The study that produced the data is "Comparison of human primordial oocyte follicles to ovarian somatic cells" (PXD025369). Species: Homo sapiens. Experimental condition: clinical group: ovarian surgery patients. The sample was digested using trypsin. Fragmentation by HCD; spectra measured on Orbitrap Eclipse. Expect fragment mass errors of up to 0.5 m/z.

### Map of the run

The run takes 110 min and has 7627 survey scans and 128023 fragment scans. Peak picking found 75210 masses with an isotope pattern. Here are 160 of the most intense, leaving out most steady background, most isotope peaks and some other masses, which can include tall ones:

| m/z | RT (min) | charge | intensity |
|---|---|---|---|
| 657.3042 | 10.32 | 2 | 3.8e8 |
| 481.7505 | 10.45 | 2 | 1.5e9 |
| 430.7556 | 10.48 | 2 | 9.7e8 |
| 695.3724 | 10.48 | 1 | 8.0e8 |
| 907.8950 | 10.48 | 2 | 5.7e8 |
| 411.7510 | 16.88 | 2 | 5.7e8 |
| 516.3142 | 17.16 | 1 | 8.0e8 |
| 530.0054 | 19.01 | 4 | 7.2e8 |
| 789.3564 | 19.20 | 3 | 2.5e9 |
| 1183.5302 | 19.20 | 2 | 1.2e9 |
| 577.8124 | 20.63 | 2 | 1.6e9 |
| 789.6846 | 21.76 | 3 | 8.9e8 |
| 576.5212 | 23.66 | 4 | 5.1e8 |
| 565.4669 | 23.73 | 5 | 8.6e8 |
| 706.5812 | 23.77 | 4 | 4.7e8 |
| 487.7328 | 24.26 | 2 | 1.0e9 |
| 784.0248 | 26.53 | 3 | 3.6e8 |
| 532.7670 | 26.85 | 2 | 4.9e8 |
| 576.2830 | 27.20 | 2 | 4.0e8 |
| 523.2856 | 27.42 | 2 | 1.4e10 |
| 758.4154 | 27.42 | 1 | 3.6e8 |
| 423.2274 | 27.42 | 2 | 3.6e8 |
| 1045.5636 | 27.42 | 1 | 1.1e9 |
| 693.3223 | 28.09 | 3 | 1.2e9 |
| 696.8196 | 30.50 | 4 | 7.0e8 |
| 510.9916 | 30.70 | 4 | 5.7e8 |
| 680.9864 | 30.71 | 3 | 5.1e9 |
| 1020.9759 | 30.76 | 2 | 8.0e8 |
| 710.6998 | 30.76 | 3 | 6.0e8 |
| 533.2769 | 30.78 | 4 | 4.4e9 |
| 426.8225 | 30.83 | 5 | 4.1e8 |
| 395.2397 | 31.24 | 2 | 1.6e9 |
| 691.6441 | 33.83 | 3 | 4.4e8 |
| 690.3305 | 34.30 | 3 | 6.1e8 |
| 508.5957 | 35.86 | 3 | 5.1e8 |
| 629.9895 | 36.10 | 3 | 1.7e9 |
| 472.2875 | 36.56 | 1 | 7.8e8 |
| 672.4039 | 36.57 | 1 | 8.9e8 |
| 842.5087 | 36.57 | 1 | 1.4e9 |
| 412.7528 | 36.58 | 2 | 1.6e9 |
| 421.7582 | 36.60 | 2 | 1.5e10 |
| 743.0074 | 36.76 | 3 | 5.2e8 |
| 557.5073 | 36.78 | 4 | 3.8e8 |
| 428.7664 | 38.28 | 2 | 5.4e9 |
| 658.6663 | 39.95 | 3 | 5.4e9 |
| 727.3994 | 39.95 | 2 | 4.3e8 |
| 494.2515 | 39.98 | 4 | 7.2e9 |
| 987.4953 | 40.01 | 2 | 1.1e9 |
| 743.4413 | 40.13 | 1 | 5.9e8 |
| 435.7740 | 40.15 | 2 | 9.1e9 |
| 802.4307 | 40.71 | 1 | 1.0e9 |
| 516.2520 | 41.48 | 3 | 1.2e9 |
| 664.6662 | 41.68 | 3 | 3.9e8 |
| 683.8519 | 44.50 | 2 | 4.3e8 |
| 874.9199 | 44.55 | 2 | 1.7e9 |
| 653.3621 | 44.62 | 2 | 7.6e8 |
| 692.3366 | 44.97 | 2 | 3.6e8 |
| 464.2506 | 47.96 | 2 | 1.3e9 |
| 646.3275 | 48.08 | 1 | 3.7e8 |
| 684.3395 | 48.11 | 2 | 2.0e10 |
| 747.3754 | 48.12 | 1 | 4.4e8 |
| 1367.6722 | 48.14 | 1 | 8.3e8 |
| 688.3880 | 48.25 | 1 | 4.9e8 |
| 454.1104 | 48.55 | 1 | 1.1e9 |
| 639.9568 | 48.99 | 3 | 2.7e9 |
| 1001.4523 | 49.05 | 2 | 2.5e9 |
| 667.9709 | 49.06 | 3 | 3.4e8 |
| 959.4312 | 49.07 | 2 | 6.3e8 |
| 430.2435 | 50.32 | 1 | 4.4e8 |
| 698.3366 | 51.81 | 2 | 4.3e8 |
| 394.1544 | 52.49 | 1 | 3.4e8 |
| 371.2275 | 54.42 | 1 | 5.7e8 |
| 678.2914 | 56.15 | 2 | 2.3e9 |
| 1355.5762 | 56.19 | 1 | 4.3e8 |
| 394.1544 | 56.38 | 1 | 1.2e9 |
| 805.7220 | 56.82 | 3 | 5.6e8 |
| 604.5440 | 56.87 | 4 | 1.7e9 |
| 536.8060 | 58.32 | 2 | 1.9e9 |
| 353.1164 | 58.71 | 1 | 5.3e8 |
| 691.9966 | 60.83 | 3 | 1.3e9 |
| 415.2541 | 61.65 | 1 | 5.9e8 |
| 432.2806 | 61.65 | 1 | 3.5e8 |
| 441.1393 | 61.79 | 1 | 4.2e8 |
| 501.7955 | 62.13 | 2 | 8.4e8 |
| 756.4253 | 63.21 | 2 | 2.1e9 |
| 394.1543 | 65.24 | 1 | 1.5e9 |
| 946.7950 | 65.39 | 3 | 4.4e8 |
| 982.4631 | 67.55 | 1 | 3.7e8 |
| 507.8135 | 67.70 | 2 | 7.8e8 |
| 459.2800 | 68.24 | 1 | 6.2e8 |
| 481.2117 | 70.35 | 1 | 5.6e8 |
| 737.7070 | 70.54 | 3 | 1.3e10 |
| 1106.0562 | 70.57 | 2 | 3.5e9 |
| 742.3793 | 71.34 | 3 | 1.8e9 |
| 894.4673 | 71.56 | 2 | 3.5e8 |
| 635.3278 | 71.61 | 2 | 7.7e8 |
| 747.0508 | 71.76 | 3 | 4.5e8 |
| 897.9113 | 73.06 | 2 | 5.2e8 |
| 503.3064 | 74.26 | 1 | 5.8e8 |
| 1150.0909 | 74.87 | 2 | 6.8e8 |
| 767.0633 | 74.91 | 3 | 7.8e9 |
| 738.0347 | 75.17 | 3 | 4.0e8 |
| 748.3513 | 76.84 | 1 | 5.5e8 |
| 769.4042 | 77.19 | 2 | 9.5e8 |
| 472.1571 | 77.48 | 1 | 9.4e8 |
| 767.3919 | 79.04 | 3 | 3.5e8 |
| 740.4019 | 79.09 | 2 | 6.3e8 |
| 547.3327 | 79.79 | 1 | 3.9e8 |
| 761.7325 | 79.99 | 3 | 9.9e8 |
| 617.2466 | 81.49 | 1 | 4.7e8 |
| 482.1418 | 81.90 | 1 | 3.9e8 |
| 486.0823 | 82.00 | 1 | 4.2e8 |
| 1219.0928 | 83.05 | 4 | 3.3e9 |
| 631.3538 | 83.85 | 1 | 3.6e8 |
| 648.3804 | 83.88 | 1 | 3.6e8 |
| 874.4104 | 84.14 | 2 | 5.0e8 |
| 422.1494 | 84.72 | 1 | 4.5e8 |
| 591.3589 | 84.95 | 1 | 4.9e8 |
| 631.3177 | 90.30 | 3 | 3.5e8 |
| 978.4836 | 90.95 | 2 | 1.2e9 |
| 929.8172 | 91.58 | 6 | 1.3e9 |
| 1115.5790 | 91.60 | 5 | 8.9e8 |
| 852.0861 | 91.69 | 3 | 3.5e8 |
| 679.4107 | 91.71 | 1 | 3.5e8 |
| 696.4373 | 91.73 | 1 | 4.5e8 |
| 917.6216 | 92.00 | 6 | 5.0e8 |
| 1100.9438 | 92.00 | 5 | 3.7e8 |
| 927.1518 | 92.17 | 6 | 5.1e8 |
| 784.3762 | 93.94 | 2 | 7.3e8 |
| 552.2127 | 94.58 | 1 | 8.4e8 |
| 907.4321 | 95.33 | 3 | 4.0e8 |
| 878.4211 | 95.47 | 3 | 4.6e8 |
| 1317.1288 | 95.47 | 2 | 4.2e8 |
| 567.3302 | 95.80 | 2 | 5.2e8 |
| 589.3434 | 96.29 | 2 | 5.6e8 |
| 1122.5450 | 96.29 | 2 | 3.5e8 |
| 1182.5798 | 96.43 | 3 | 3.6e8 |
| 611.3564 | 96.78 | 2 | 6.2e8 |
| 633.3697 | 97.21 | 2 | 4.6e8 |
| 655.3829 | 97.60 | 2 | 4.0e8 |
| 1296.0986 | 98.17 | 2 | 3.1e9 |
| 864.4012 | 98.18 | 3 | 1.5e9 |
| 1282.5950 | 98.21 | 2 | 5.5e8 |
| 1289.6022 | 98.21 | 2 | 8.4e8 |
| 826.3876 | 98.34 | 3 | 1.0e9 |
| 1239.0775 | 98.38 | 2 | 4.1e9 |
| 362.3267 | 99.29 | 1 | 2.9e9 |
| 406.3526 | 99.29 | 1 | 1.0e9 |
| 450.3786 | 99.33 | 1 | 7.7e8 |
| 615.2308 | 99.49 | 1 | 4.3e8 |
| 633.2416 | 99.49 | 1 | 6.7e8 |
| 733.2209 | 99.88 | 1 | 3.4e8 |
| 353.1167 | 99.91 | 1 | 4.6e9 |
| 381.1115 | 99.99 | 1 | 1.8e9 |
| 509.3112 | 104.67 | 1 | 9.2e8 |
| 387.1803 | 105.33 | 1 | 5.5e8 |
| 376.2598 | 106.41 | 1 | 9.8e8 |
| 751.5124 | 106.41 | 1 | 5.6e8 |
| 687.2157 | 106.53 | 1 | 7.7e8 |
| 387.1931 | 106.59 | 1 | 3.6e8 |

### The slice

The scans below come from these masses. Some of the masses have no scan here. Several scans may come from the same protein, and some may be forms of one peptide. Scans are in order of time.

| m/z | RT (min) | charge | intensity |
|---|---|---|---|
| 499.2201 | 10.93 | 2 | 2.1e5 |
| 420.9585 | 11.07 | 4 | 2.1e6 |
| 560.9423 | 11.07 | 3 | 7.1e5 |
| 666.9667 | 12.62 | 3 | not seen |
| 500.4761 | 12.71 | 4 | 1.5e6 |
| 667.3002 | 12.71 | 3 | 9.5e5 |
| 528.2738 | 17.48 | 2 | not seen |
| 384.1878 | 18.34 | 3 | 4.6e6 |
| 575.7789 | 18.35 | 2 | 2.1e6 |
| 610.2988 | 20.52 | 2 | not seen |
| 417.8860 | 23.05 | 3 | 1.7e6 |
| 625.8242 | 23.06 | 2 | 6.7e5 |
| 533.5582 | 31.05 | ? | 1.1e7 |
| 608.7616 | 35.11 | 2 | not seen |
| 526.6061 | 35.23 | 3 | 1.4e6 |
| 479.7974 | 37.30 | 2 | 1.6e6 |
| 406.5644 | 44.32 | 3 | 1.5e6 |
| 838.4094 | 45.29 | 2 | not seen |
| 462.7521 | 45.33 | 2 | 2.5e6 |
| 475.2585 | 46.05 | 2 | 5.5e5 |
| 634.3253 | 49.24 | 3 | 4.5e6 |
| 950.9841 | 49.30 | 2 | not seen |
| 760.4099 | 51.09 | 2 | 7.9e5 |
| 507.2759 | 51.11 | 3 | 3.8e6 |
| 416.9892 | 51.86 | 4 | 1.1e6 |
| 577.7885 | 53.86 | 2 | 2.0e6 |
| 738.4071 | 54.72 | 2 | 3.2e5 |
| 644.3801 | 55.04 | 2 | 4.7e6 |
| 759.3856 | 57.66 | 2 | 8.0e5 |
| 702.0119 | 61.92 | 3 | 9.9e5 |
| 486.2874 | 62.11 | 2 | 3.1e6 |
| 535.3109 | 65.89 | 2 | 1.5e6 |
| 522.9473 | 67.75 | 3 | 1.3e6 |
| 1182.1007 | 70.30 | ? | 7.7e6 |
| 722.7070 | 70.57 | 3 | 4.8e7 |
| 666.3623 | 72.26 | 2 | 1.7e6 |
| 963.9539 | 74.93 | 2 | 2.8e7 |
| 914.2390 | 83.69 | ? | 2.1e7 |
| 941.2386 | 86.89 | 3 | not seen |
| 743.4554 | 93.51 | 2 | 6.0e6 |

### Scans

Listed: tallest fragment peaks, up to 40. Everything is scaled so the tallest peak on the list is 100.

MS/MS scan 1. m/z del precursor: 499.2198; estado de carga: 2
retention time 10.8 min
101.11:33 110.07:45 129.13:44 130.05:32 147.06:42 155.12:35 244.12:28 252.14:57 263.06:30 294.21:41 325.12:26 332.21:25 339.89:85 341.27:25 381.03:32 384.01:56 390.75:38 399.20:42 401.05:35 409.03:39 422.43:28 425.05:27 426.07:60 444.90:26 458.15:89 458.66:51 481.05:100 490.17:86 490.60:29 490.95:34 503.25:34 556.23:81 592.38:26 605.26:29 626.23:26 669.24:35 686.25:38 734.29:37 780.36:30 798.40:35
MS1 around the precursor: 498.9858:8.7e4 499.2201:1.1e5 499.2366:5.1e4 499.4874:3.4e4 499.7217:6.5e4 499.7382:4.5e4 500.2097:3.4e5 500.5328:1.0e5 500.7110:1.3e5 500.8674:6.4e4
Top candidate: QAEIM[+15.9949]DM[+15.9949]K
Confidence: 0.99
Protein: Charged multivesicular body protein 2a (CHMP2A, O43633)
Fragment matches: 101.11 = a1, 129.13 = y1-H2O, 147.06 = y1, 294.21 = y2, 409.03 = y3, 425.05 = b4-NH3, 490.17 = parent-H2O^2, 556.23 = y4, 669.24 = y5, 780.36 = y6-H2O, 798.40 = y6

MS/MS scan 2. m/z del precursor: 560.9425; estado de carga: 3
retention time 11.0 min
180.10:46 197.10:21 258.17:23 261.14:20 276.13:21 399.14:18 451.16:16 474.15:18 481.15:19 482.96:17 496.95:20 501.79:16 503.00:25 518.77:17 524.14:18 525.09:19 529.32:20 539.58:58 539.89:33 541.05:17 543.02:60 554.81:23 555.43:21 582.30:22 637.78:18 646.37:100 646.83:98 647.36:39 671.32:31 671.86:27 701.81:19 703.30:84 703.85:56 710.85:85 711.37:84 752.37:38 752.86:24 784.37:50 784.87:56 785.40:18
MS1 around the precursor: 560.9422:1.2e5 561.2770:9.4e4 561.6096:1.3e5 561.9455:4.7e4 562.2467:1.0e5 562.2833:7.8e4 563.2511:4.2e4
Top candidate: LM[+15.9949]EPHRPERQDEK
Confidence: 0.99
Protein: Protein phosphatase 1F (PPM1F, P49593)
Fragment matches: 258.17 = y2-H2O, 261.14 = b2, 276.13 = y2, 399.14 = y9^3, 451.16 = y7^2, 529.32 = y8^2, 703.30 = b11^2, 710.85 = y11^2, 784.87 = y12^2

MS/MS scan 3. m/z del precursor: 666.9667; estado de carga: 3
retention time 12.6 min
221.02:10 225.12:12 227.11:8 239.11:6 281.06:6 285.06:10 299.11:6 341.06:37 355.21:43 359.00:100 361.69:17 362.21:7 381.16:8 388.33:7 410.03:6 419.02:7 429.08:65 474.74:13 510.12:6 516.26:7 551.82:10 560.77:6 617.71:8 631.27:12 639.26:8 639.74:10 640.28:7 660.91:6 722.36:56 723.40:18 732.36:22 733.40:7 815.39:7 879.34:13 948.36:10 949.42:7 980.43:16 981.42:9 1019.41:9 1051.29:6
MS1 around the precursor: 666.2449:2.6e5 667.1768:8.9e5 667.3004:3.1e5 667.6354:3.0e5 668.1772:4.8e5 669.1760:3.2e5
Top candidate: RHSPEDPEATM[+15.9949]TDQGPSK
Confidence: 0.99
Protein: NACHT, LRR and PYD domains-containing protein 5 (NLRP5, P59047)
Fragment matches: 361.69 = b6^2, 381.16 = b3, 388.33 = y4, 474.74 = b8^2, 510.12 = b9^2, 516.26 = y5, 551.82 = b10-H2O^2, 560.77 = b10^2, 631.27 = y6, 639.74 = y12^2, 660.91 = parent-H2O^3, 722.36 = b6, 723.40 = b6 M+1, 732.36 = y7, 879.34 = y8, 948.36 = b8, 949.42 = b8 M+1, 980.43 = y9, 981.42 = y9 M+1, 1019.41 = b9, 1051.29 = y10

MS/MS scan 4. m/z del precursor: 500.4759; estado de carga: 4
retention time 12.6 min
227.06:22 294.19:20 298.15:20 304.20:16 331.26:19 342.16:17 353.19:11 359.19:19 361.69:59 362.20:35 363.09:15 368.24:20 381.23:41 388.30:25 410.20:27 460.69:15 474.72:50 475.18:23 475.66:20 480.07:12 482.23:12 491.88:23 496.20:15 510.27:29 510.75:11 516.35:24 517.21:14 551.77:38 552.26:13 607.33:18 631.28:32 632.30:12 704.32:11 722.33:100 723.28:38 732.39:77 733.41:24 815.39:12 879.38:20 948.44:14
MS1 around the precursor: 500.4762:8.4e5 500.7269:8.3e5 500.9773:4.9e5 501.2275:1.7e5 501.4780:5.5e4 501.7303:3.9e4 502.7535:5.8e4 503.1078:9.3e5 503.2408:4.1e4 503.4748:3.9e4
Same neutral mass as scan 3, at another charge and at about the same time. The peaks in common include scan 3's b8, b8^2, b9^2, y4, y5, y6, y7 and y8.
Top candidate: RHSPEDPEATM[+15.9949]TDQGPSK
Confidence: 0.99
Protein: NACHT, LRR and PYD domains-containing protein 5 (NLRP5, P59047)
Fragment matches: 294.19 = b2, 304.20 = b5^2, 331.26 = y3, 353.19 = a3, 361.69 = b6^2, 381.23 = b3, 388.30 = y4, 410.20 = b7^2, 474.72 = b8^2, 496.20 = parent-H2O^4, 510.27 = b9^2, 516.35 = y5, 551.77 = b10-H2O^2, 607.33 = b5, 631.28 = y6, 632.30 = y6 M+1, 704.32 = b6-H2O, 722.33 = b6, 723.28 = b6 M+1, 732.39 = y7, 733.41 = y7 M+1, 879.38 = y8, 948.44 = b8

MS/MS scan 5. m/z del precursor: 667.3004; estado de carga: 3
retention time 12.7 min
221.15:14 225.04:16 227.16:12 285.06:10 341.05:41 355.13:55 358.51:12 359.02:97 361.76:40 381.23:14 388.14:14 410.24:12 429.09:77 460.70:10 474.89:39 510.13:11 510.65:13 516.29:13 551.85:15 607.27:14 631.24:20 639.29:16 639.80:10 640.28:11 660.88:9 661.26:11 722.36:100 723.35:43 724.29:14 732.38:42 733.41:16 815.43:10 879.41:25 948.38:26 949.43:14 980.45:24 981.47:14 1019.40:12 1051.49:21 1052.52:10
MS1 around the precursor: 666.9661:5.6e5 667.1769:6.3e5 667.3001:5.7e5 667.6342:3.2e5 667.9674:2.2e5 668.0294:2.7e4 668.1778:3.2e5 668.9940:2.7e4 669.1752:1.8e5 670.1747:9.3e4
Top candidate: RHSPEDPEATM[+15.9949]TDQGPSK at M+1
Confidence: 0.99
Protein: NACHT, LRR and PYD domains-containing protein 5 (NLRP5, P59047)
Fragment matches: 361.76 = b6^2, 381.23 = b3, 388.14 = y4, 410.24 = b7^2, 474.89 = b8^2, 510.65 = b9^2, 516.29 = y5, 551.85 = b10-H2O^2, 607.27 = b5, 631.24 = y6, 639.29 = y12^2, 661.26 = parent-H2O^3, 722.36 = b6, 723.35 = b6 M+1, 732.38 = y7, 733.41 = y7 M+1, 879.41 = y8, 948.38 = b8, 949.43 = b8 M+1, 980.45 = y9, 981.47 = y9 M+1, 1019.40 = b9, 1051.49 = y10, 1052.52 = y10 M+1

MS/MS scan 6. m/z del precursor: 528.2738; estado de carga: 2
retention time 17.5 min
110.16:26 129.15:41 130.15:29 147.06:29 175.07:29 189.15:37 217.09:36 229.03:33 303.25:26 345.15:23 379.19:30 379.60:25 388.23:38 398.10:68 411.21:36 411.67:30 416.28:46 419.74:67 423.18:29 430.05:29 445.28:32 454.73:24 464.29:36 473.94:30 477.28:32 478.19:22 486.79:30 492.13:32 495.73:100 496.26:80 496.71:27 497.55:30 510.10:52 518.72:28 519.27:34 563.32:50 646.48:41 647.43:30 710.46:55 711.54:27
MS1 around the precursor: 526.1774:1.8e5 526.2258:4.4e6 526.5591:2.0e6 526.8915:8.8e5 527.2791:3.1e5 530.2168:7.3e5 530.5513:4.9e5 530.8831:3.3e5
Top candidate: TDQM[+15.9949]FLRK at M+1
Confidence: 0.99
Protein: Protein phosphatase 1F (PPM1F, P49593)
Fragment matches: 129.15 = y1-H2O, 147.06 = y1, 189.15 = a2, 217.09 = b2, 303.25 = y2, 345.15 = b3, 416.28 = y3, 419.74 = y6^2, 454.73 = b7^2, 477.28 = y7^2, 492.13 = b4, 518.72 = parent-H2O^2, 563.32 = y4, 710.46 = y5, 711.54 = y5 M+1

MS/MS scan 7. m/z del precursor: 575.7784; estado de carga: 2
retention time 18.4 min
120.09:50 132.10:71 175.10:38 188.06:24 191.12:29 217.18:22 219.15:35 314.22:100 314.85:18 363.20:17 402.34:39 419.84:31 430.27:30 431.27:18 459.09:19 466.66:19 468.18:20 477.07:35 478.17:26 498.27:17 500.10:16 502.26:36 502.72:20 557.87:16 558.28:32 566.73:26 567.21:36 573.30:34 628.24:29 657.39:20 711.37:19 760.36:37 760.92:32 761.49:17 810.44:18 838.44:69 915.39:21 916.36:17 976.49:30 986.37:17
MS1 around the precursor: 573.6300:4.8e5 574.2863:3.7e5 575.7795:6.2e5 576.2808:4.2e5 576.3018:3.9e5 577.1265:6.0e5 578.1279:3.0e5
Top candidate: FAEEEDVRR
Confidence: 0.99
Protein: NACHT, LRR and PYD domains-containing protein 5 (NLRP5, P59047)
Fragment matches: 175.10 = y1, 191.12 = a2, 219.15 = b2, 402.34 = y6^2, 430.27 = y3, 459.09 = b4-H2O, 466.66 = y7^2, 477.07 = b4, 502.26 = y8^2, 566.73 = parent-H2O^2, 657.39 = y5-NH3, 915.39 = y7-NH3, 976.49 = b8, 986.37 = y8-NH3

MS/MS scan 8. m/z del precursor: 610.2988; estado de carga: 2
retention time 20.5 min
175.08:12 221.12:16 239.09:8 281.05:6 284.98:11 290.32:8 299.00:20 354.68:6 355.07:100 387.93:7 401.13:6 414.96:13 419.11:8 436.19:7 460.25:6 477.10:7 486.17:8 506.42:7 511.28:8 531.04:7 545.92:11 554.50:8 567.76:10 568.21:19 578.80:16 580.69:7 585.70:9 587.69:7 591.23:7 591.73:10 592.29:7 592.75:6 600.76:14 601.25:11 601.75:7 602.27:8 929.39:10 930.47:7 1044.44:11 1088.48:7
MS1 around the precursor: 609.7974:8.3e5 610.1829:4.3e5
Top candidate: LTRDQWEDR at M+1
Confidence: 0.95
Protein: Ezrin (EZR, P15311)
Fragment matches: 175.08 = y1, 401.13 = y3-H2O, 419.11 = y3, 486.17 = b4, 600.76 = parent-H2O^2, 929.39 = b7, 930.47 = b7 M+1, 1044.44 = b8, 1088.48 = y8-NH3

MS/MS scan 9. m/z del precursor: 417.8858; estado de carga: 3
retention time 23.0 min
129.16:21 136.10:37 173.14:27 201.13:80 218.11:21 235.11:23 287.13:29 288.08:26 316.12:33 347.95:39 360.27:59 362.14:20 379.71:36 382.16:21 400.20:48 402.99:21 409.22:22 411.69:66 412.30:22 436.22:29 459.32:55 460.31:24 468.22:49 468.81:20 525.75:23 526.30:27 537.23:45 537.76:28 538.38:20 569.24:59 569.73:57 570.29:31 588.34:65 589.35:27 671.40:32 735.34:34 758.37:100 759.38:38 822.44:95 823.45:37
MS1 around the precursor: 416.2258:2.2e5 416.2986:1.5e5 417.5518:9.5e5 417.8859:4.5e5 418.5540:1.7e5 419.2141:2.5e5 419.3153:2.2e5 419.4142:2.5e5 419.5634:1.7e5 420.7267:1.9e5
Top candidate: ISDISM[+15.9949]EVGRK at M+1
Confidence: 0.99
Protein: Laminin subunit alpha-1 (LAMA1, P25391)
Fragment matches: 129.16 = y1-H2O, 173.14 = a2, 201.13 = b2, 316.12 = b3, 360.27 = y3, 459.32 = y4, 468.22 = y8^2, 525.75 = y9^2, 569.24 = y10^2, 588.34 = y5, 589.35 = y5 M+1, 735.34 = y6, 822.44 = y7, 823.45 = y7 M+1

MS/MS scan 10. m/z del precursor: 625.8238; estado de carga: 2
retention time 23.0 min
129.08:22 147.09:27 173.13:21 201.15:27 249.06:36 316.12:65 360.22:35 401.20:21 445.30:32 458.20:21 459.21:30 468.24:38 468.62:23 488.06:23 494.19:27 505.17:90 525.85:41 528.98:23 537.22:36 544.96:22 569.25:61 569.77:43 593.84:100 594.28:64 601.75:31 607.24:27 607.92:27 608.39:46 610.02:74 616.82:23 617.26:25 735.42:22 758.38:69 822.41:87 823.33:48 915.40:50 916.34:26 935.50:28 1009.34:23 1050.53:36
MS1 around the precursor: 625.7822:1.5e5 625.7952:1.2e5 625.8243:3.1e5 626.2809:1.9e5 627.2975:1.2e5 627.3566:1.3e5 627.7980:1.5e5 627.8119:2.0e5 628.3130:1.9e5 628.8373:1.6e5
Top candidate: ISDISM[+15.9949]EVGRK
Confidence: 0.99
Protein: Laminin subunit alpha-1 (LAMA1, P25391)
Fragment matches: 129.08 = y1-H2O, 147.09 = y1, 173.13 = a2, 201.15 = b2, 316.12 = b3, 360.22 = y3, 401.20 = a4, 459.21 = y4, 468.24 = y8^2, 525.85 = y9^2, 569.25 = y10^2, 616.82 = parent-H2O^2, 735.42 = y6, 822.41 = y7, 823.33 = y7 M+1, 935.50 = y8, 1050.53 = y9

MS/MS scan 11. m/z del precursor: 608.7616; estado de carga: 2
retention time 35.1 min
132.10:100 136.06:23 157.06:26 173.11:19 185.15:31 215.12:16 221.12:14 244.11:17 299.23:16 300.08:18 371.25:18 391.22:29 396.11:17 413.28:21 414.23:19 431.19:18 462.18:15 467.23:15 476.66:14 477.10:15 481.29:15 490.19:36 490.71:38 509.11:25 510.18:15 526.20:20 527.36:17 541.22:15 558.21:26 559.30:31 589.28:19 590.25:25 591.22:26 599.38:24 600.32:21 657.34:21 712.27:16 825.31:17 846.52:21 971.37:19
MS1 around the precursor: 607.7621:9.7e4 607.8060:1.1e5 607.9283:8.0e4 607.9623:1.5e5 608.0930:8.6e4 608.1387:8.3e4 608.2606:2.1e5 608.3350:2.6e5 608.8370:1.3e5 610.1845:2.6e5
Top candidate: no confident match

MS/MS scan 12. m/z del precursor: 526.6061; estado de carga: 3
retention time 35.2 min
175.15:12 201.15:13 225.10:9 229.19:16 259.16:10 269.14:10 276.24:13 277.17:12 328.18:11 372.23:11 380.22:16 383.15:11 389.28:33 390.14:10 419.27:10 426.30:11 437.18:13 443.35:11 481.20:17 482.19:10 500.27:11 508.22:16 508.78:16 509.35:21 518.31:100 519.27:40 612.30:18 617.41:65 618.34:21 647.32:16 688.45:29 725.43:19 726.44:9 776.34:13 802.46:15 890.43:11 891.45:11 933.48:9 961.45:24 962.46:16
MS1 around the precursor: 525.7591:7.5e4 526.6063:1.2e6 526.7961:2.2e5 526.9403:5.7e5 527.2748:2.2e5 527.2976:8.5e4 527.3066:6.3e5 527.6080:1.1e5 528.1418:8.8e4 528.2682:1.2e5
Top candidate: TNRFQENAVEITR
Confidence: 0.99
Protein: Laminin subunit alpha-1 (LAMA1, P25391)
Fragment matches: 175.15 = y1, 259.16 = y2-NH3, 276.24 = y2, 372.23 = b3, 389.28 = y3, 390.14 = y3 M+1, 481.20 = b8^2, 500.27 = y4-H2O, 518.31 = y4, 617.41 = y5, 618.34 = y5 M+1, 647.32 = b5, 688.45 = y6, 776.34 = b6, 802.46 = y7, 890.43 = b7, 961.45 = b8, 962.46 = b8 M+1

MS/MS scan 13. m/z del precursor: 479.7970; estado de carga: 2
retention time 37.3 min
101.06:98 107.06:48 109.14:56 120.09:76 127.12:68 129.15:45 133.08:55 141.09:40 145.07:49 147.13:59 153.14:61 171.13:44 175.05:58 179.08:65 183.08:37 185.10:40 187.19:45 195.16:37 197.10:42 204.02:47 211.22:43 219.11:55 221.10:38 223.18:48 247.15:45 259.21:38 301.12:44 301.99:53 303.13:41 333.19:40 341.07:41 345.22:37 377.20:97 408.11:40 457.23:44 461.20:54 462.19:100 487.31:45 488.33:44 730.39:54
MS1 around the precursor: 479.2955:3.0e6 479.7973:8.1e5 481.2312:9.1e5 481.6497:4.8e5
Top candidate: LNELRGKK at M+1
Confidence: 0.80
Protein: Serotransferrin (TF, Q29443, Bos taurus), a common contaminant, if the peptide is right
Fragment matches: 129.15 = y1-H2O, 147.13 = y1, 488.33 = y4, 730.39 = y6

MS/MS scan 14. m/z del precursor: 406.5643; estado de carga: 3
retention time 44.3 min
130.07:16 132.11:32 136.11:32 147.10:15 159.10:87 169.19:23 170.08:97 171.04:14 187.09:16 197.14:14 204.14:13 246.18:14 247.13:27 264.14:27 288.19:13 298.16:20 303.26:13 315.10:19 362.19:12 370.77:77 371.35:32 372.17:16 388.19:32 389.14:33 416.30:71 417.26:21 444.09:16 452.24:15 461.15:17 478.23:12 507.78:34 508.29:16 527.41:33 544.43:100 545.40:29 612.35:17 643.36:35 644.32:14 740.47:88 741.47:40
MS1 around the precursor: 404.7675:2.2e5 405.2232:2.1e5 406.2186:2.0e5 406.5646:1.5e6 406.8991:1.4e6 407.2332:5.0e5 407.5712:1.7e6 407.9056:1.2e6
Top candidate: WQYPVQIRK
Confidence: 0.99
Protein: NACHT, LRR and PYD domains-containing protein 5 (NLRP5, P59047)
Fragment matches: 130.07 = y1-NH3, 136.11 = Imm-Y, 147.10 = y1, 159.10 = Imm-W, 288.19 = b4^2, 298.16 = b2-NH3, 303.26 = y2, 315.10 = b2, 370.77 = y6^2, 416.30 = y3, 417.26 = y3 M+1, 452.24 = y7^2, 461.15 = b3-NH3, 478.23 = b3, 544.43 = y4, 545.40 = y4 M+1, 643.36 = y5, 644.32 = y5 M+1, 740.47 = y6, 741.47 = y6 M+1

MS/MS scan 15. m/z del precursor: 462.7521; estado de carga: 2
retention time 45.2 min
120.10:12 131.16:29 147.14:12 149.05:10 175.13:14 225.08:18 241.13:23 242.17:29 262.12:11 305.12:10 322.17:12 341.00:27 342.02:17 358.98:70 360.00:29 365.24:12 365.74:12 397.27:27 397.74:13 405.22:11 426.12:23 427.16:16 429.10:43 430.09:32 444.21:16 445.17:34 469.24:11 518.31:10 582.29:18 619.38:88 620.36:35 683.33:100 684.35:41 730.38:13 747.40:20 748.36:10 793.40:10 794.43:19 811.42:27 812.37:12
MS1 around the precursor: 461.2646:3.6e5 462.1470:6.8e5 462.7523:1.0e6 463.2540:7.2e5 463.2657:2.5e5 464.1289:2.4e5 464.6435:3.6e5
Top candidate: IQTLM[+15.9949]FR
Confidence: 0.99
Protein: NACHT, LRR and PYD domains-containing protein 5 (NLRP5, P59047)
Fragment matches: 120.10 = Imm-F, 175.13 = y1, 225.08 = b2-NH3, 242.17 = b2, 305.12 = y2-NH3, 322.17 = y2, 469.24 = y3, 582.29 = y4, 683.33 = y5, 684.35 = y5 M+1, 793.40 = y6-H2O, 794.43 = y6-NH3, 811.42 = y6, 812.37 = y6 M+1

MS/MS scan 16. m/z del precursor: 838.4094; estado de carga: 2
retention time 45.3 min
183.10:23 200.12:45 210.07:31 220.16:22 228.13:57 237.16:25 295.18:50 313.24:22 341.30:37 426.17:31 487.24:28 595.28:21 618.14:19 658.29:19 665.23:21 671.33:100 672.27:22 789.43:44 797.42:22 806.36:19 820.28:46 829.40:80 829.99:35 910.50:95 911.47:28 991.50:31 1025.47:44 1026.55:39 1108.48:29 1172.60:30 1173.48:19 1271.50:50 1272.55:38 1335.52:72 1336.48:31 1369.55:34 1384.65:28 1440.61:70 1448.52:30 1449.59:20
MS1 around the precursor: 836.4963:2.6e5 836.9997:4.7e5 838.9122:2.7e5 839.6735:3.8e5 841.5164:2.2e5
Top candidate: QVIYM[+15.9949]DAPAPENGVR
Confidence: 0.90
Protein: Laminin subunit alpha-1 (LAMA1, P25391)
Fragment matches: 200.12 = a2, 210.07 = b2-H2O, 228.13 = b2, 313.24 = a3 or y3-H2O, 341.30 = b3, 487.24 = b4-NH3, 671.33 = y6, 672.27 = y6 M+1, 829.40 = parent-H2O^2, 910.50 = y9, 911.47 = y9 M+1, 1025.47 = y10, 1172.60 = y11, 1173.48 = y11 M+1, 1335.52 = y12, 1336.48 = y12 M+1, 1384.65 = b13-H2O, 1448.52 = y13, 1449.59 = y13 M+1

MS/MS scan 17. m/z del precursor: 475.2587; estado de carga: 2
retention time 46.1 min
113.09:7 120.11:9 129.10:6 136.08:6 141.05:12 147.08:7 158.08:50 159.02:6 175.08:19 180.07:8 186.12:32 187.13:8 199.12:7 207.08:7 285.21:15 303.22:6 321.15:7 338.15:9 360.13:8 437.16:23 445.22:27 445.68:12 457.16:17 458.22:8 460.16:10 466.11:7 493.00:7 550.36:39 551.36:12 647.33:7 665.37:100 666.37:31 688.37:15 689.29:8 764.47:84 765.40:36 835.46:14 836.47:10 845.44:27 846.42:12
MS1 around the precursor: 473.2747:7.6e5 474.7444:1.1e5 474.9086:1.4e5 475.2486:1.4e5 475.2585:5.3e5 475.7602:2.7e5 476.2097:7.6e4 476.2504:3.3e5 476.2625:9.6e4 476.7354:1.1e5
Top candidate: NAVDLVYR
Confidence: 0.99
Protein: Laminin subunit alpha-1 (LAMA1, P25391)
Fragment matches: 136.08 = Imm-Y, 158.08 = a2, 175.08 = y1, 186.12 = b2, 285.21 = b3, 321.15 = y2-NH3, 338.15 = y2, 437.16 = y3, 550.36 = y4, 551.36 = y4 M+1, 647.33 = y5-H2O, 665.37 = y5, 666.37 = y5 M+1, 764.47 = y6, 765.40 = y6 M+1, 835.46 = y7, 836.47 = y7 M+1

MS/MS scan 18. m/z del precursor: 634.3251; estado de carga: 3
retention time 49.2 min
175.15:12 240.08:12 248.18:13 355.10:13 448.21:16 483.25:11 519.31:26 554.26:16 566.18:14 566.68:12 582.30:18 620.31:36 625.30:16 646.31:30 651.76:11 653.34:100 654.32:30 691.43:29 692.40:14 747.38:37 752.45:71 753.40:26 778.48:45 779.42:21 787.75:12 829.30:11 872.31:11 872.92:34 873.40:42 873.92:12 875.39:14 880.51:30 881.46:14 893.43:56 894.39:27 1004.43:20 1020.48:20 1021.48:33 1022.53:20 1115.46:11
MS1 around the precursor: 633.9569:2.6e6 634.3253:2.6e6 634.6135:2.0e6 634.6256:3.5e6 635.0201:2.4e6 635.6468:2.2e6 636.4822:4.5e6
Top candidate: VPGISQAVQQDSATAAETK
Confidence: 0.99
Protein: NACHT, LRR and PYD domains-containing protein 5 (NLRP5, P59047)
Fragment matches: 248.18 = y2, 448.21 = y4, 519.31 = y5, 582.30 = b6, 620.31 = y6, 625.30 = y12^2 or a7, 653.34 = b7, 654.32 = b7 M+1, 691.43 = y7, 692.40 = y7 M+1, 752.45 = b8, 753.40 = b8 M+1, 778.48 = y8, 779.42 = y8 M+1, 875.39 = y9-H2O, 880.51 = b9, 881.46 = b9 M+1, 893.43 = y9, 894.39 = y9 M+1, 1004.43 = y10-NH3, 1021.48 = y10, 1022.53 = y10 M+1

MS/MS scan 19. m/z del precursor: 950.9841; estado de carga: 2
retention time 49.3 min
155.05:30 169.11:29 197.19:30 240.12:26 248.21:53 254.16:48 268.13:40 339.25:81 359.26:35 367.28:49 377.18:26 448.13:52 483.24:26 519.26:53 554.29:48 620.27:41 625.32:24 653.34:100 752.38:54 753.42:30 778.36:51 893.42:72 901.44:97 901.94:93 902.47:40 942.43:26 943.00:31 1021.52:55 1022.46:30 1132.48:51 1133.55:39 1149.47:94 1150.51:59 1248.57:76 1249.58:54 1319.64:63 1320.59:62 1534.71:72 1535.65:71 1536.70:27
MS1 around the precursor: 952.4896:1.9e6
Same neutral mass as scan 18, in a different charge state and at about the same time. Recurring here: scan 18's b8, y2, y4, y5, y6, y8, y9 and y10.
Top candidate: VPGISQAVQQDSATAAETK
Confidence: 0.99
Protein: NACHT, LRR and PYD domains-containing protein 5 (NLRP5, P59047)
Fragment matches: 169.11 = a2, 197.19 = b2, 248.21 = y2, 254.16 = b3, 339.25 = a4, 367.28 = b4, 377.18 = y3, 448.13 = y4, 519.26 = y5, 554.29 = a6, 620.27 = y6, 625.32 = a7, 653.34 = b7, 752.38 = b8, 753.42 = b8 M+1, 778.36 = y8, 893.42 = y9, 901.44 = y18^2, 1021.52 = y10, 1022.46 = y10 M+1, 1149.47 = y11, 1150.51 = y11 M+1, 1248.57 = y12, 1249.58 = y12 M+1, 1319.64 = y13, 1320.59 = y13 M+1, 1534.71 = y15, 1535.65 = y15 M+1

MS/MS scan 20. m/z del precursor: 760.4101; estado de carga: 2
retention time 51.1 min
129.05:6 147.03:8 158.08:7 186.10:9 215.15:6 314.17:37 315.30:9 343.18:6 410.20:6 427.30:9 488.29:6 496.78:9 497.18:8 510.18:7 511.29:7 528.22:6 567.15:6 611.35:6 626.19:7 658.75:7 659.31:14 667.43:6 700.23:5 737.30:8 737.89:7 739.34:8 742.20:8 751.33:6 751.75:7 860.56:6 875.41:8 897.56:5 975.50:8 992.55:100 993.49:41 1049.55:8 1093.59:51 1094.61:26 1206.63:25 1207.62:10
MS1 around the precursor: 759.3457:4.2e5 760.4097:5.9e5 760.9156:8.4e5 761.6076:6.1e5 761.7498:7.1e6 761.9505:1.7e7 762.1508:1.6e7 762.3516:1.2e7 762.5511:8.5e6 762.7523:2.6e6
Top candidate: NAQITPGVQHLWR
Confidence: 0.99
Protein: NACHT, LRR and PYD domains-containing protein 5 (NLRP5, P59047)
Fragment matches: 186.10 = b2, 314.17 = b3, 343.18 = y2-H2O, 410.20 = b4-NH3, 427.30 = b4, 496.78 = y8^2, 510.18 = b5-H2O, 511.29 = b5-NH3, 528.22 = b5, 611.35 = y4, 739.34 = y5, 751.33 = parent-H2O^2, 975.50 = y8-NH3, 992.55 = y8, 993.49 = y8 M+1, 1093.59 = y9, 1094.61 = y9 M+1, 1206.63 = y10, 1207.62 = y10 M+1

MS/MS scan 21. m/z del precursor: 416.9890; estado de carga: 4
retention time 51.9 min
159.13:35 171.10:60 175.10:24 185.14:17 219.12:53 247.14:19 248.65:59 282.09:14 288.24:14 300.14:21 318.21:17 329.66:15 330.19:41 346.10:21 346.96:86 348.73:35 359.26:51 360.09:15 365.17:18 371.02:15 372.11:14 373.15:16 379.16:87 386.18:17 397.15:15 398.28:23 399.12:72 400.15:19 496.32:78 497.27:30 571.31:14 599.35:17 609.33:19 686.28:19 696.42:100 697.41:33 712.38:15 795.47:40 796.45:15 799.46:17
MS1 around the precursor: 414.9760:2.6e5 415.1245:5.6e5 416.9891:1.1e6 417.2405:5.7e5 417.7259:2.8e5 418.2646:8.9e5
Top candidate: ASQRQWLVSIHAIR
Confidence: 0.99
Protein: Protein phosphatase 1F (PPM1F, P49593)
Fragment matches: 175.10 = y1, 248.65 = y4^2, 288.24 = y2, 348.73 = y6^2, 359.26 = y3, 360.09 = y3 M+1, 379.16 = b6^2, 398.28 = y7^2, 496.32 = y4, 497.27 = y4 M+1, 571.31 = b5, 609.33 = y5, 696.42 = y6, 697.41 = y6 M+1, 795.47 = y7, 796.45 = y7 M+1

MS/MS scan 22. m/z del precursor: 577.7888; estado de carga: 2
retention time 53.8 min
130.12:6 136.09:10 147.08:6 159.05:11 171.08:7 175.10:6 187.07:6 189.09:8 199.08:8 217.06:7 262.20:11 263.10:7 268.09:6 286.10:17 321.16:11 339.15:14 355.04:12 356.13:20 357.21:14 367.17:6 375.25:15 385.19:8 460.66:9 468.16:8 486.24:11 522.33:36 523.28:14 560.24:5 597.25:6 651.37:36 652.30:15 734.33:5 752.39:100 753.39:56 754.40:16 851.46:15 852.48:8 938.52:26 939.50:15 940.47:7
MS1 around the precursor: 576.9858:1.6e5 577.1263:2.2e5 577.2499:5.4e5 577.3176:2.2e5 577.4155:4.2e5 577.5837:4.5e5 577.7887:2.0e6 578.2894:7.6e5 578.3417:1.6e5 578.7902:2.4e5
Top candidate: ESSVTEFISR
Confidence: 0.99
Protein: NACHT, LRR and PYD domains-containing protein 5 (NLRP5, P59047)
Fragment matches: 175.10 = y1, 189.09 = a2, 199.08 = b2-H2O, 217.06 = b2, 262.20 = y2, 286.10 = b3-H2O, 375.25 = y3, 385.19 = b4-H2O, 486.24 = b5-H2O, 522.33 = y4, 523.28 = y4 M+1, 651.37 = y5, 652.30 = y5 M+1, 734.33 = y6-H2O, 752.39 = y6, 753.39 = y6 M+1, 851.46 = y7, 852.48 = y7 M+1, 938.52 = y8, 939.50 = y8 M+1

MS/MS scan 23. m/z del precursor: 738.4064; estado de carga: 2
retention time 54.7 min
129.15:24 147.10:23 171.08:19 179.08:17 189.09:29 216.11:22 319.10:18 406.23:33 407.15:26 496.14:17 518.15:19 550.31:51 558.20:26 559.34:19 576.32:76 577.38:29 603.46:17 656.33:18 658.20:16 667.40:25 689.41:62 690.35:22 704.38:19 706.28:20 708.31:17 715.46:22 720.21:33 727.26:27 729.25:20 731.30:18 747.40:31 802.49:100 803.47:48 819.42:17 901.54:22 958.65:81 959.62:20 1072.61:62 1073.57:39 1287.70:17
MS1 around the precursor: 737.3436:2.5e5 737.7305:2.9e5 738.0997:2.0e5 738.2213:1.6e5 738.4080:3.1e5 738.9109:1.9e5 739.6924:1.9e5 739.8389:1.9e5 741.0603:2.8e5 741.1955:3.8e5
Top candidate: TSSQNGVLLGISTAK
Confidence: 0.99
Protein: Laminin subunit alpha-1 (LAMA1, P25391)
Fragment matches: 129.15 = y1-H2O, 147.10 = y1, 171.08 = b2-H2O, 189.09 = b2, 319.10 = y3, 406.23 = y4, 518.15 = b5, 558.20 = b6-NH3, 576.32 = y6, 577.38 = y6 M+1, 656.33 = b7-H2O, 689.41 = y7, 690.35 = y7 M+1, 729.25 = parent-H2O^2, 802.49 = y8, 803.47 = y8 M+1, 901.54 = y9, 958.65 = y10, 959.62 = y10 M+1, 1072.61 = y11, 1073.57 = y11 M+1, 1287.70 = y13

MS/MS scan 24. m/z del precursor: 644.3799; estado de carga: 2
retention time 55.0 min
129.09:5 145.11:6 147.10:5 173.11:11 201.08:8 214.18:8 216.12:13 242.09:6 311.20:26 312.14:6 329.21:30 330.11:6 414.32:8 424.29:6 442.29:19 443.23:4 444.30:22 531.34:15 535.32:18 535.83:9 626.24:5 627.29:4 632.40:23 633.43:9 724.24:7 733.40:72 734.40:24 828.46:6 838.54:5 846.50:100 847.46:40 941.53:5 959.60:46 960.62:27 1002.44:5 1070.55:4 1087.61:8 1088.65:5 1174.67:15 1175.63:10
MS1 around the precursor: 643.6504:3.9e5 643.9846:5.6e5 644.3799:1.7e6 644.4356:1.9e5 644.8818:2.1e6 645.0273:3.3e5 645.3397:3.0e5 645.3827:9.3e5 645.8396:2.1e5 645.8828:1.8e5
Top candidate: ISQILTTSPSLK
Confidence: 0.99
Protein: NACHT, LRR and PYD domains-containing protein 5 (NLRP5, P59047)
Fragment matches: 129.09 = y1-H2O, 147.10 = y1, 173.11 = a2, 201.08 = b2, 311.20 = b3-H2O, 329.21 = b3, 414.32 = a4, 424.29 = b4-H2O, 442.29 = b4, 443.23 = b4 M+1, 444.30 = y4, 531.34 = y5, 535.32 = y10-H2O^2, 632.40 = y6, 633.43 = y6 M+1, 733.40 = y7, 734.40 = y7 M+1, 828.46 = y8-H2O, 846.50 = y8, 847.46 = y8 M+1, 959.60 = y9, 960.62 = y9 M+1, 1070.55 = y10-NH3, 1087.61 = y10, 1088.65 = y10 M+1, 1174.67 = y11, 1175.63 = y11 M+1

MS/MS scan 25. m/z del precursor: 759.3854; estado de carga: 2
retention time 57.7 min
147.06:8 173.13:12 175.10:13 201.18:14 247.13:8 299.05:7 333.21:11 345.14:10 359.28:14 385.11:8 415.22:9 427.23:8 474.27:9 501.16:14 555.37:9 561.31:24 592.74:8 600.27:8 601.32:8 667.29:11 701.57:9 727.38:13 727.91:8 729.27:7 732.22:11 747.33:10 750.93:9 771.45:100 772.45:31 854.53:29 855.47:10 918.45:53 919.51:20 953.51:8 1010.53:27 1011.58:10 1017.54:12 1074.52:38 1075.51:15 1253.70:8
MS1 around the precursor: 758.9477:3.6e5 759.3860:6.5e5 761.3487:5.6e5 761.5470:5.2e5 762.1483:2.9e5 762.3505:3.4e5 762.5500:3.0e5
Top candidate: VTDQGVM[+15.9949]PLSDALR
Confidence: 0.99
Protein: NACHT, LRR and PYD domains-containing protein 5 (NLRP5, P59047)
Fragment matches: 173.13 = a2, 175.10 = y1, 201.18 = b2, 299.05 = b3-NH3, 359.28 = y3, 427.23 = b4-NH3, 474.27 = y4, 501.16 = b5, 561.31 = y5, 592.74 = y11-H2O^2, 600.27 = b6, 729.27 = b7-H2O, 747.33 = b7, 771.45 = y7, 772.45 = y7 M+1, 918.45 = y8, 919.51 = y8 M+1, 1017.54 = y9, 1074.52 = y10, 1075.51 = y10 M+1

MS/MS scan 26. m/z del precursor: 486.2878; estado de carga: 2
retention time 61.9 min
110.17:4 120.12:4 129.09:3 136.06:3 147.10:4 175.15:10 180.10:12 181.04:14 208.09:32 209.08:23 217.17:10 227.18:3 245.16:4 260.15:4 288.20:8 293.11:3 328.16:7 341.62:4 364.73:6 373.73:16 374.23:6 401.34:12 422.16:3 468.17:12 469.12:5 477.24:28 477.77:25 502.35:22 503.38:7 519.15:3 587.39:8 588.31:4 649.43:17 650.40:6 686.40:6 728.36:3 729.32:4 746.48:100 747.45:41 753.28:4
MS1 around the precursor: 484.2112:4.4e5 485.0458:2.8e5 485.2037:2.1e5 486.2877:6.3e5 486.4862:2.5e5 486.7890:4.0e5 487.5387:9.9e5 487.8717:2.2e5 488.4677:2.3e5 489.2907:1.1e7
Top candidate: QPPFTLIR
Confidence: 0.99
Protein: NACHT, LRR and PYD domains-containing protein 5 (NLRP5, P59047)
Fragment matches: 120.12 = Imm-F, 175.15 = y1, 208.09 = b2-H2O, 288.20 = y2, 373.73 = y6^2, 401.34 = y3, 477.24 = parent-H2O^2, 502.35 = y4, 503.38 = y4 M+1, 649.43 = y5, 650.40 = y5 M+1, 746.48 = y6, 747.45 = y6 M+1

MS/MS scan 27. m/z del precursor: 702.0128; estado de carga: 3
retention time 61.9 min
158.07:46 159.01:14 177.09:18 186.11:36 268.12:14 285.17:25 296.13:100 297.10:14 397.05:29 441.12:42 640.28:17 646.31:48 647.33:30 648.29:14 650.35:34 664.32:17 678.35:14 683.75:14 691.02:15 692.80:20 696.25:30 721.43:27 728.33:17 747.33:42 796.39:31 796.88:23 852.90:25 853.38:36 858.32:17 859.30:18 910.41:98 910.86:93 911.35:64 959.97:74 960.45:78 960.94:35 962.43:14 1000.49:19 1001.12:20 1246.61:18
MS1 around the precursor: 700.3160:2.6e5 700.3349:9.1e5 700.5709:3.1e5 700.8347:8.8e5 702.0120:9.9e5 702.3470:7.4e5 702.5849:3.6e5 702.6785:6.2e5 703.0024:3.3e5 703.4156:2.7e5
Top candidate: NAVDLVYRAEDHAAEFQR
Confidence: 0.90
Protein: Laminin subunit alpha-1 (LAMA1, P25391)
Fragment matches: 158.07 = a2, 186.11 = b2, 268.12 = b3-NH3, 285.17 = b3, 650.35 = y5, 664.32 = y17^3, 683.75 = b12-H2O^2 or b12-NH3^2, 692.80 = b12^2, 696.25 = parent-H2O^3, 721.43 = y6, 728.33 = b13^2, 747.33 = y12^2, 796.39 = y13^2, 853.38 = y14^2, 858.32 = y7, 910.41 = y15^2, 960.45 = y16^2, 1246.61 = b11

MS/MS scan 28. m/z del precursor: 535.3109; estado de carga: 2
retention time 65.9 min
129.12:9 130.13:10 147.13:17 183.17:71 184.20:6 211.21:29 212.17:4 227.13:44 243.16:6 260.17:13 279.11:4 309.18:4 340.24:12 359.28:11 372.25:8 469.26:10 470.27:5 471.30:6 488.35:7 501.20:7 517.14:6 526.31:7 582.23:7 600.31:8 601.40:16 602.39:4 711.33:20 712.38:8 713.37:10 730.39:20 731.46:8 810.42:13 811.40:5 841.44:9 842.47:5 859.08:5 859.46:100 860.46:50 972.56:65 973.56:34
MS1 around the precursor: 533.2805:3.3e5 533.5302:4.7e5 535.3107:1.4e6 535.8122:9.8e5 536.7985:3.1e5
Top candidate: PLEELEVLK
Confidence: 0.99
Protein: Laminin subunit alpha-1 (LAMA1, P25391)
Fragment matches: 129.12 = y1-H2O, 130.13 = y1-NH3, 147.13 = y1, 183.17 = a2, 211.21 = b2, 243.16 = y2-NH3, 260.17 = y2, 340.24 = b3, 359.28 = y3, 469.26 = b4, 471.30 = y4-NH3, 488.35 = y4, 526.31 = parent-H2O^2, 582.23 = b5, 601.40 = y5, 602.39 = y5 M+1, 711.33 = b6, 713.37 = y6-NH3, 730.39 = y6, 731.46 = y6 M+1, 810.42 = b7, 811.40 = b7 M+1, 841.44 = y7-H2O, 859.46 = y7, 860.46 = y7 M+1, 972.56 = y8, 973.56 = y8 M+1

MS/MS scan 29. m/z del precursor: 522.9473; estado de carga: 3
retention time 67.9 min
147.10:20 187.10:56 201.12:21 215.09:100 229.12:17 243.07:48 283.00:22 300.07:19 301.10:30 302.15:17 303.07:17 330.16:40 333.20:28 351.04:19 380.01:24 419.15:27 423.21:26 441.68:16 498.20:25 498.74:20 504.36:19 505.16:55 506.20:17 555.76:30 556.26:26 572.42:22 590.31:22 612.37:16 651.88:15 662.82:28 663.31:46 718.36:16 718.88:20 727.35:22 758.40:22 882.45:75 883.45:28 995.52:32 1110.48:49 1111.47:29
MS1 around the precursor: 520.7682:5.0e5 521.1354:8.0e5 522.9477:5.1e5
Top candidate: LETLDLGQNHLWK
Confidence: 0.99
Protein: Isoform 2 of NACHT, LRR and PYD domains-containing protein 7 (NLRP7, Q8WX94-2)
Fragment matches: 147.10 = y1, 215.09 = a2, 243.07 = b2, 333.20 = y2, 441.68 = y7^2, 498.20 = y8^2, 555.76 = y9^2, 572.42 = b5, 612.37 = y10^2, 663.31 = y11^2, 718.36 = y12-H2O^2, 727.35 = y12^2, 882.45 = y7, 883.45 = y7 M+1, 995.52 = y8, 1110.48 = y9, 1111.47 = y9 M+1

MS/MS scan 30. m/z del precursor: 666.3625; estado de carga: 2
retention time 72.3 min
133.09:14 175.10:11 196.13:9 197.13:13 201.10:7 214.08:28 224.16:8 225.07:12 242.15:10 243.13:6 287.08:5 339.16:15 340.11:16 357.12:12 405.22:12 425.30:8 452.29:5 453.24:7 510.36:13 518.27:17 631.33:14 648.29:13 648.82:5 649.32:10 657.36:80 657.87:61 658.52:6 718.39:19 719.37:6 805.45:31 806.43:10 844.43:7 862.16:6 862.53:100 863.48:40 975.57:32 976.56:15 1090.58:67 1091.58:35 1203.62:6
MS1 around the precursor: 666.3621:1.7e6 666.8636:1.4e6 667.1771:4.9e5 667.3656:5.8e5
Top candidate: QLDLGSSILTER
Confidence: 0.99
Protein: NACHT, LRR and PYD domains-containing protein 5 (NLRP5, P59047)
Fragment matches: 175.10 = y1, 214.08 = a2, 224.16 = b2-H2O, 225.07 = b2-NH3, 242.15 = b2, 287.08 = y2-NH3, 339.16 = b3-H2O, 340.11 = b3-NH3, 357.12 = b3, 405.22 = y3, 452.29 = b4-H2O, 453.24 = b4-NH3, 510.36 = b5-NH3, 518.27 = y4, 631.33 = y5, 657.36 = parent-H2O^2, 718.39 = y6, 719.37 = y6 M+1, 805.45 = y7, 806.43 = y7 M+1, 844.43 = y8-H2O, 862.53 = y8, 863.48 = y8 M+1, 975.57 = y9, 976.56 = y9 M+1, 1090.58 = y10, 1091.58 = y10 M+1, 1203.62 = y11

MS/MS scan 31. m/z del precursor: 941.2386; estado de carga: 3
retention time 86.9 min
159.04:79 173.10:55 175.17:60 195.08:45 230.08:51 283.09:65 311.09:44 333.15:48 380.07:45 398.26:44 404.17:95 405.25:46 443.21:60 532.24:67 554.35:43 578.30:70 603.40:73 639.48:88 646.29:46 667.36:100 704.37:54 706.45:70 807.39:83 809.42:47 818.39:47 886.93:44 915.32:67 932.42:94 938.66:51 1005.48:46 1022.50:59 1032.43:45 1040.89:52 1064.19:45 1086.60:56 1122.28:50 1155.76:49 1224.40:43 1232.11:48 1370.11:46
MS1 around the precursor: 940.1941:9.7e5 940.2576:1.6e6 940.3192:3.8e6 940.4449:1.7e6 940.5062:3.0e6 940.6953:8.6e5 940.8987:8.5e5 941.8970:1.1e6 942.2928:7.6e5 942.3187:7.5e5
Top candidate: no reliable match

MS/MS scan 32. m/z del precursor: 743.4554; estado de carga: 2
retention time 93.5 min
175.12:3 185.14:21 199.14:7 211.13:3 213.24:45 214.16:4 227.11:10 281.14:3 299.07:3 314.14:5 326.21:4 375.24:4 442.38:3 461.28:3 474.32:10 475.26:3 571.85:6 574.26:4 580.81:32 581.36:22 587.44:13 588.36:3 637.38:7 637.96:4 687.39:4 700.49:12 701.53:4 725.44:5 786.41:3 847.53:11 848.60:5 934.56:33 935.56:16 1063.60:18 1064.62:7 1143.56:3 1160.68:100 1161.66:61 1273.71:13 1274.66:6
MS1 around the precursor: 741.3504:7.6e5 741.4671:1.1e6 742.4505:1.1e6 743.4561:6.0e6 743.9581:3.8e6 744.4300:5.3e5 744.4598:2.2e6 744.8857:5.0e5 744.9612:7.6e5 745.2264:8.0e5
Top candidate: VLLPESFLIVTVR
Confidence: 0.99
Protein: NACHT, LRR and PYD domains-containing protein 5 (NLRP5, P59047)
Fragment matches: 175.12 = y1, 185.14 = a2, 213.24 = b2, 326.21 = b3, 375.24 = y3, 474.32 = y4, 475.26 = y4 M+1, 571.85 = y10-H2O^2, 580.81 = y10^2, 587.44 = y5, 588.36 = y5 M+1, 637.38 = y11^2, 700.49 = y6, 701.53 = y6 M+1, 786.41 = b7, 847.53 = y7, 848.60 = y7 M+1, 934.56 = y8, 935.56 = y8 M+1, 1063.60 = y9, 1064.62 = y9 M+1, 1143.56 = y10-NH3, 1160.68 = y10, 1161.66 = y10 M+1, 1273.71 = y11, 1274.66 = y11 M+1

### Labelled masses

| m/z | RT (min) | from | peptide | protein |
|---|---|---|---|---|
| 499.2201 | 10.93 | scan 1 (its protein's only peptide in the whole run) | QAEIM[+15.9949]DM[+15.9949]K | CHMP2A (rests on one peptide) |
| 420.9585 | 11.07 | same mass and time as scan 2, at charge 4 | LM[+15.9949]EPHRPERQDEK | PPM1F |
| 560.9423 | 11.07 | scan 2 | LM[+15.9949]EPHRPERQDEK | PPM1F |
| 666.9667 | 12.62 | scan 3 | RHSPEDPEATM[+15.9949]TDQGPSK | NLRP5 |
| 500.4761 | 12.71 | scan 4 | RHSPEDPEATM[+15.9949]TDQGPSK | NLRP5 |
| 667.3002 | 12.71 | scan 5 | RHSPEDPEATM[+15.9949]TDQGPSK at M+1 | NLRP5 |
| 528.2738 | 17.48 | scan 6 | TDQM[+15.9949]FLRK at M+1 | PPM1F |
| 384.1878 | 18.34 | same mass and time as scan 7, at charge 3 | FAEEEDVRR | NLRP5 |
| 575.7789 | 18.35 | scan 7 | FAEEEDVRR | NLRP5 |
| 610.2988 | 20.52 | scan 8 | LTRDQWEDR at M+1 | EZR |
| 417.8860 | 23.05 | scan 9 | ISDISM[+15.9949]EVGRK at M+1 | LAMA1 |
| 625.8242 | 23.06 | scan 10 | ISDISM[+15.9949]EVGRK | LAMA1 |
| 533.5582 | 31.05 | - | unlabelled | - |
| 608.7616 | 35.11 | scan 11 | unlabelled | - |
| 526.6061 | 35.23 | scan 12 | TNRFQENAVEITR | LAMA1 |
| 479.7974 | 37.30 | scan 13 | LNELRGKK at M+1 (uncertain) | TF of Bos taurus, a contaminant, if the peptide is right |
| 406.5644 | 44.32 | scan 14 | WQYPVQIRK | NLRP5 |
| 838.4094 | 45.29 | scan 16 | QVIYM[+15.9949]DAPAPENGVR | LAMA1 |
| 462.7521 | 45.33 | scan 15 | IQTLM[+15.9949]FR | NLRP5 |
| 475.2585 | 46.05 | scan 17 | NAVDLVYR | LAMA1 |
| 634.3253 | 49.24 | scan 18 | VPGISQAVQQDSATAAETK | NLRP5 |
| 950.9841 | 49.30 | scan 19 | VPGISQAVQQDSATAAETK | NLRP5 |
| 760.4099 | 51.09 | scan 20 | NAQITPGVQHLWR | NLRP5 |
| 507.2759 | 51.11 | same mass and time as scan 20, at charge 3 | NAQITPGVQHLWR | NLRP5 |
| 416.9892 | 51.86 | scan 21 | ASQRQWLVSIHAIR | PPM1F |
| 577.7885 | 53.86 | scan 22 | ESSVTEFISR | NLRP5 |
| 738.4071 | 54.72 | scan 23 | TSSQNGVLLGISTAK | LAMA1 |
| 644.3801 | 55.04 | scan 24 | ISQILTTSPSLK | NLRP5 |
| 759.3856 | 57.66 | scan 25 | VTDQGVM[+15.9949]PLSDALR | NLRP5 |
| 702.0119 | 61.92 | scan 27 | NAVDLVYRAEDHAAEFQR | LAMA1 |
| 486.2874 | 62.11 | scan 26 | QPPFTLIR | NLRP5 |
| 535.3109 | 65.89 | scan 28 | PLEELEVLK | LAMA1 |
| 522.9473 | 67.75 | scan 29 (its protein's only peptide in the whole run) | LETLDLGQNHLWK | NLRP7 (rests on one peptide) |
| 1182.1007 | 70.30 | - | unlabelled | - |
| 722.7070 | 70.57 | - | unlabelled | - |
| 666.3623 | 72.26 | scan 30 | QLDLGSSILTER | NLRP5 |
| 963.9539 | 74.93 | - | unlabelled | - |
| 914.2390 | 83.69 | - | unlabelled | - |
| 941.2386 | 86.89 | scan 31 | unlabelled | - |
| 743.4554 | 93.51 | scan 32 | VLLPESFLIVTVR | NLRP5 |

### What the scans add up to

- Scans 2, 6 and 21: 3 peptides of Protein phosphatase 1F (PPM1F, P49593). These scans cover residues 150-163, 238-245 and 288-300 of its 454 residues.
- Scans 3, 4, 5, 7, 14, 15, 18, 19, 20, 22, 24, 25, 26, 30 and 32: 12 peptides of NACHT, LRR and PYD domains-containing protein 5 (NLRP5, P59047). These scans cover residues 148-165, 168-186, 243-251, 329-338, 385-392, 398-410, 785-796, 812-831, 886-897, 906-919 and 1161-1169 of its 1200 residues.
- Scans 9, 10, 12, 16, 17, 23, 27 and 28: 7 peptides of Laminin subunit alpha-1 (LAMA1, P25391). These scans cover residues 1268-1282, 1335-1345, 1739-1747, 1863-1880, 1976-1988 and 2922-2936 of its 3075 residues.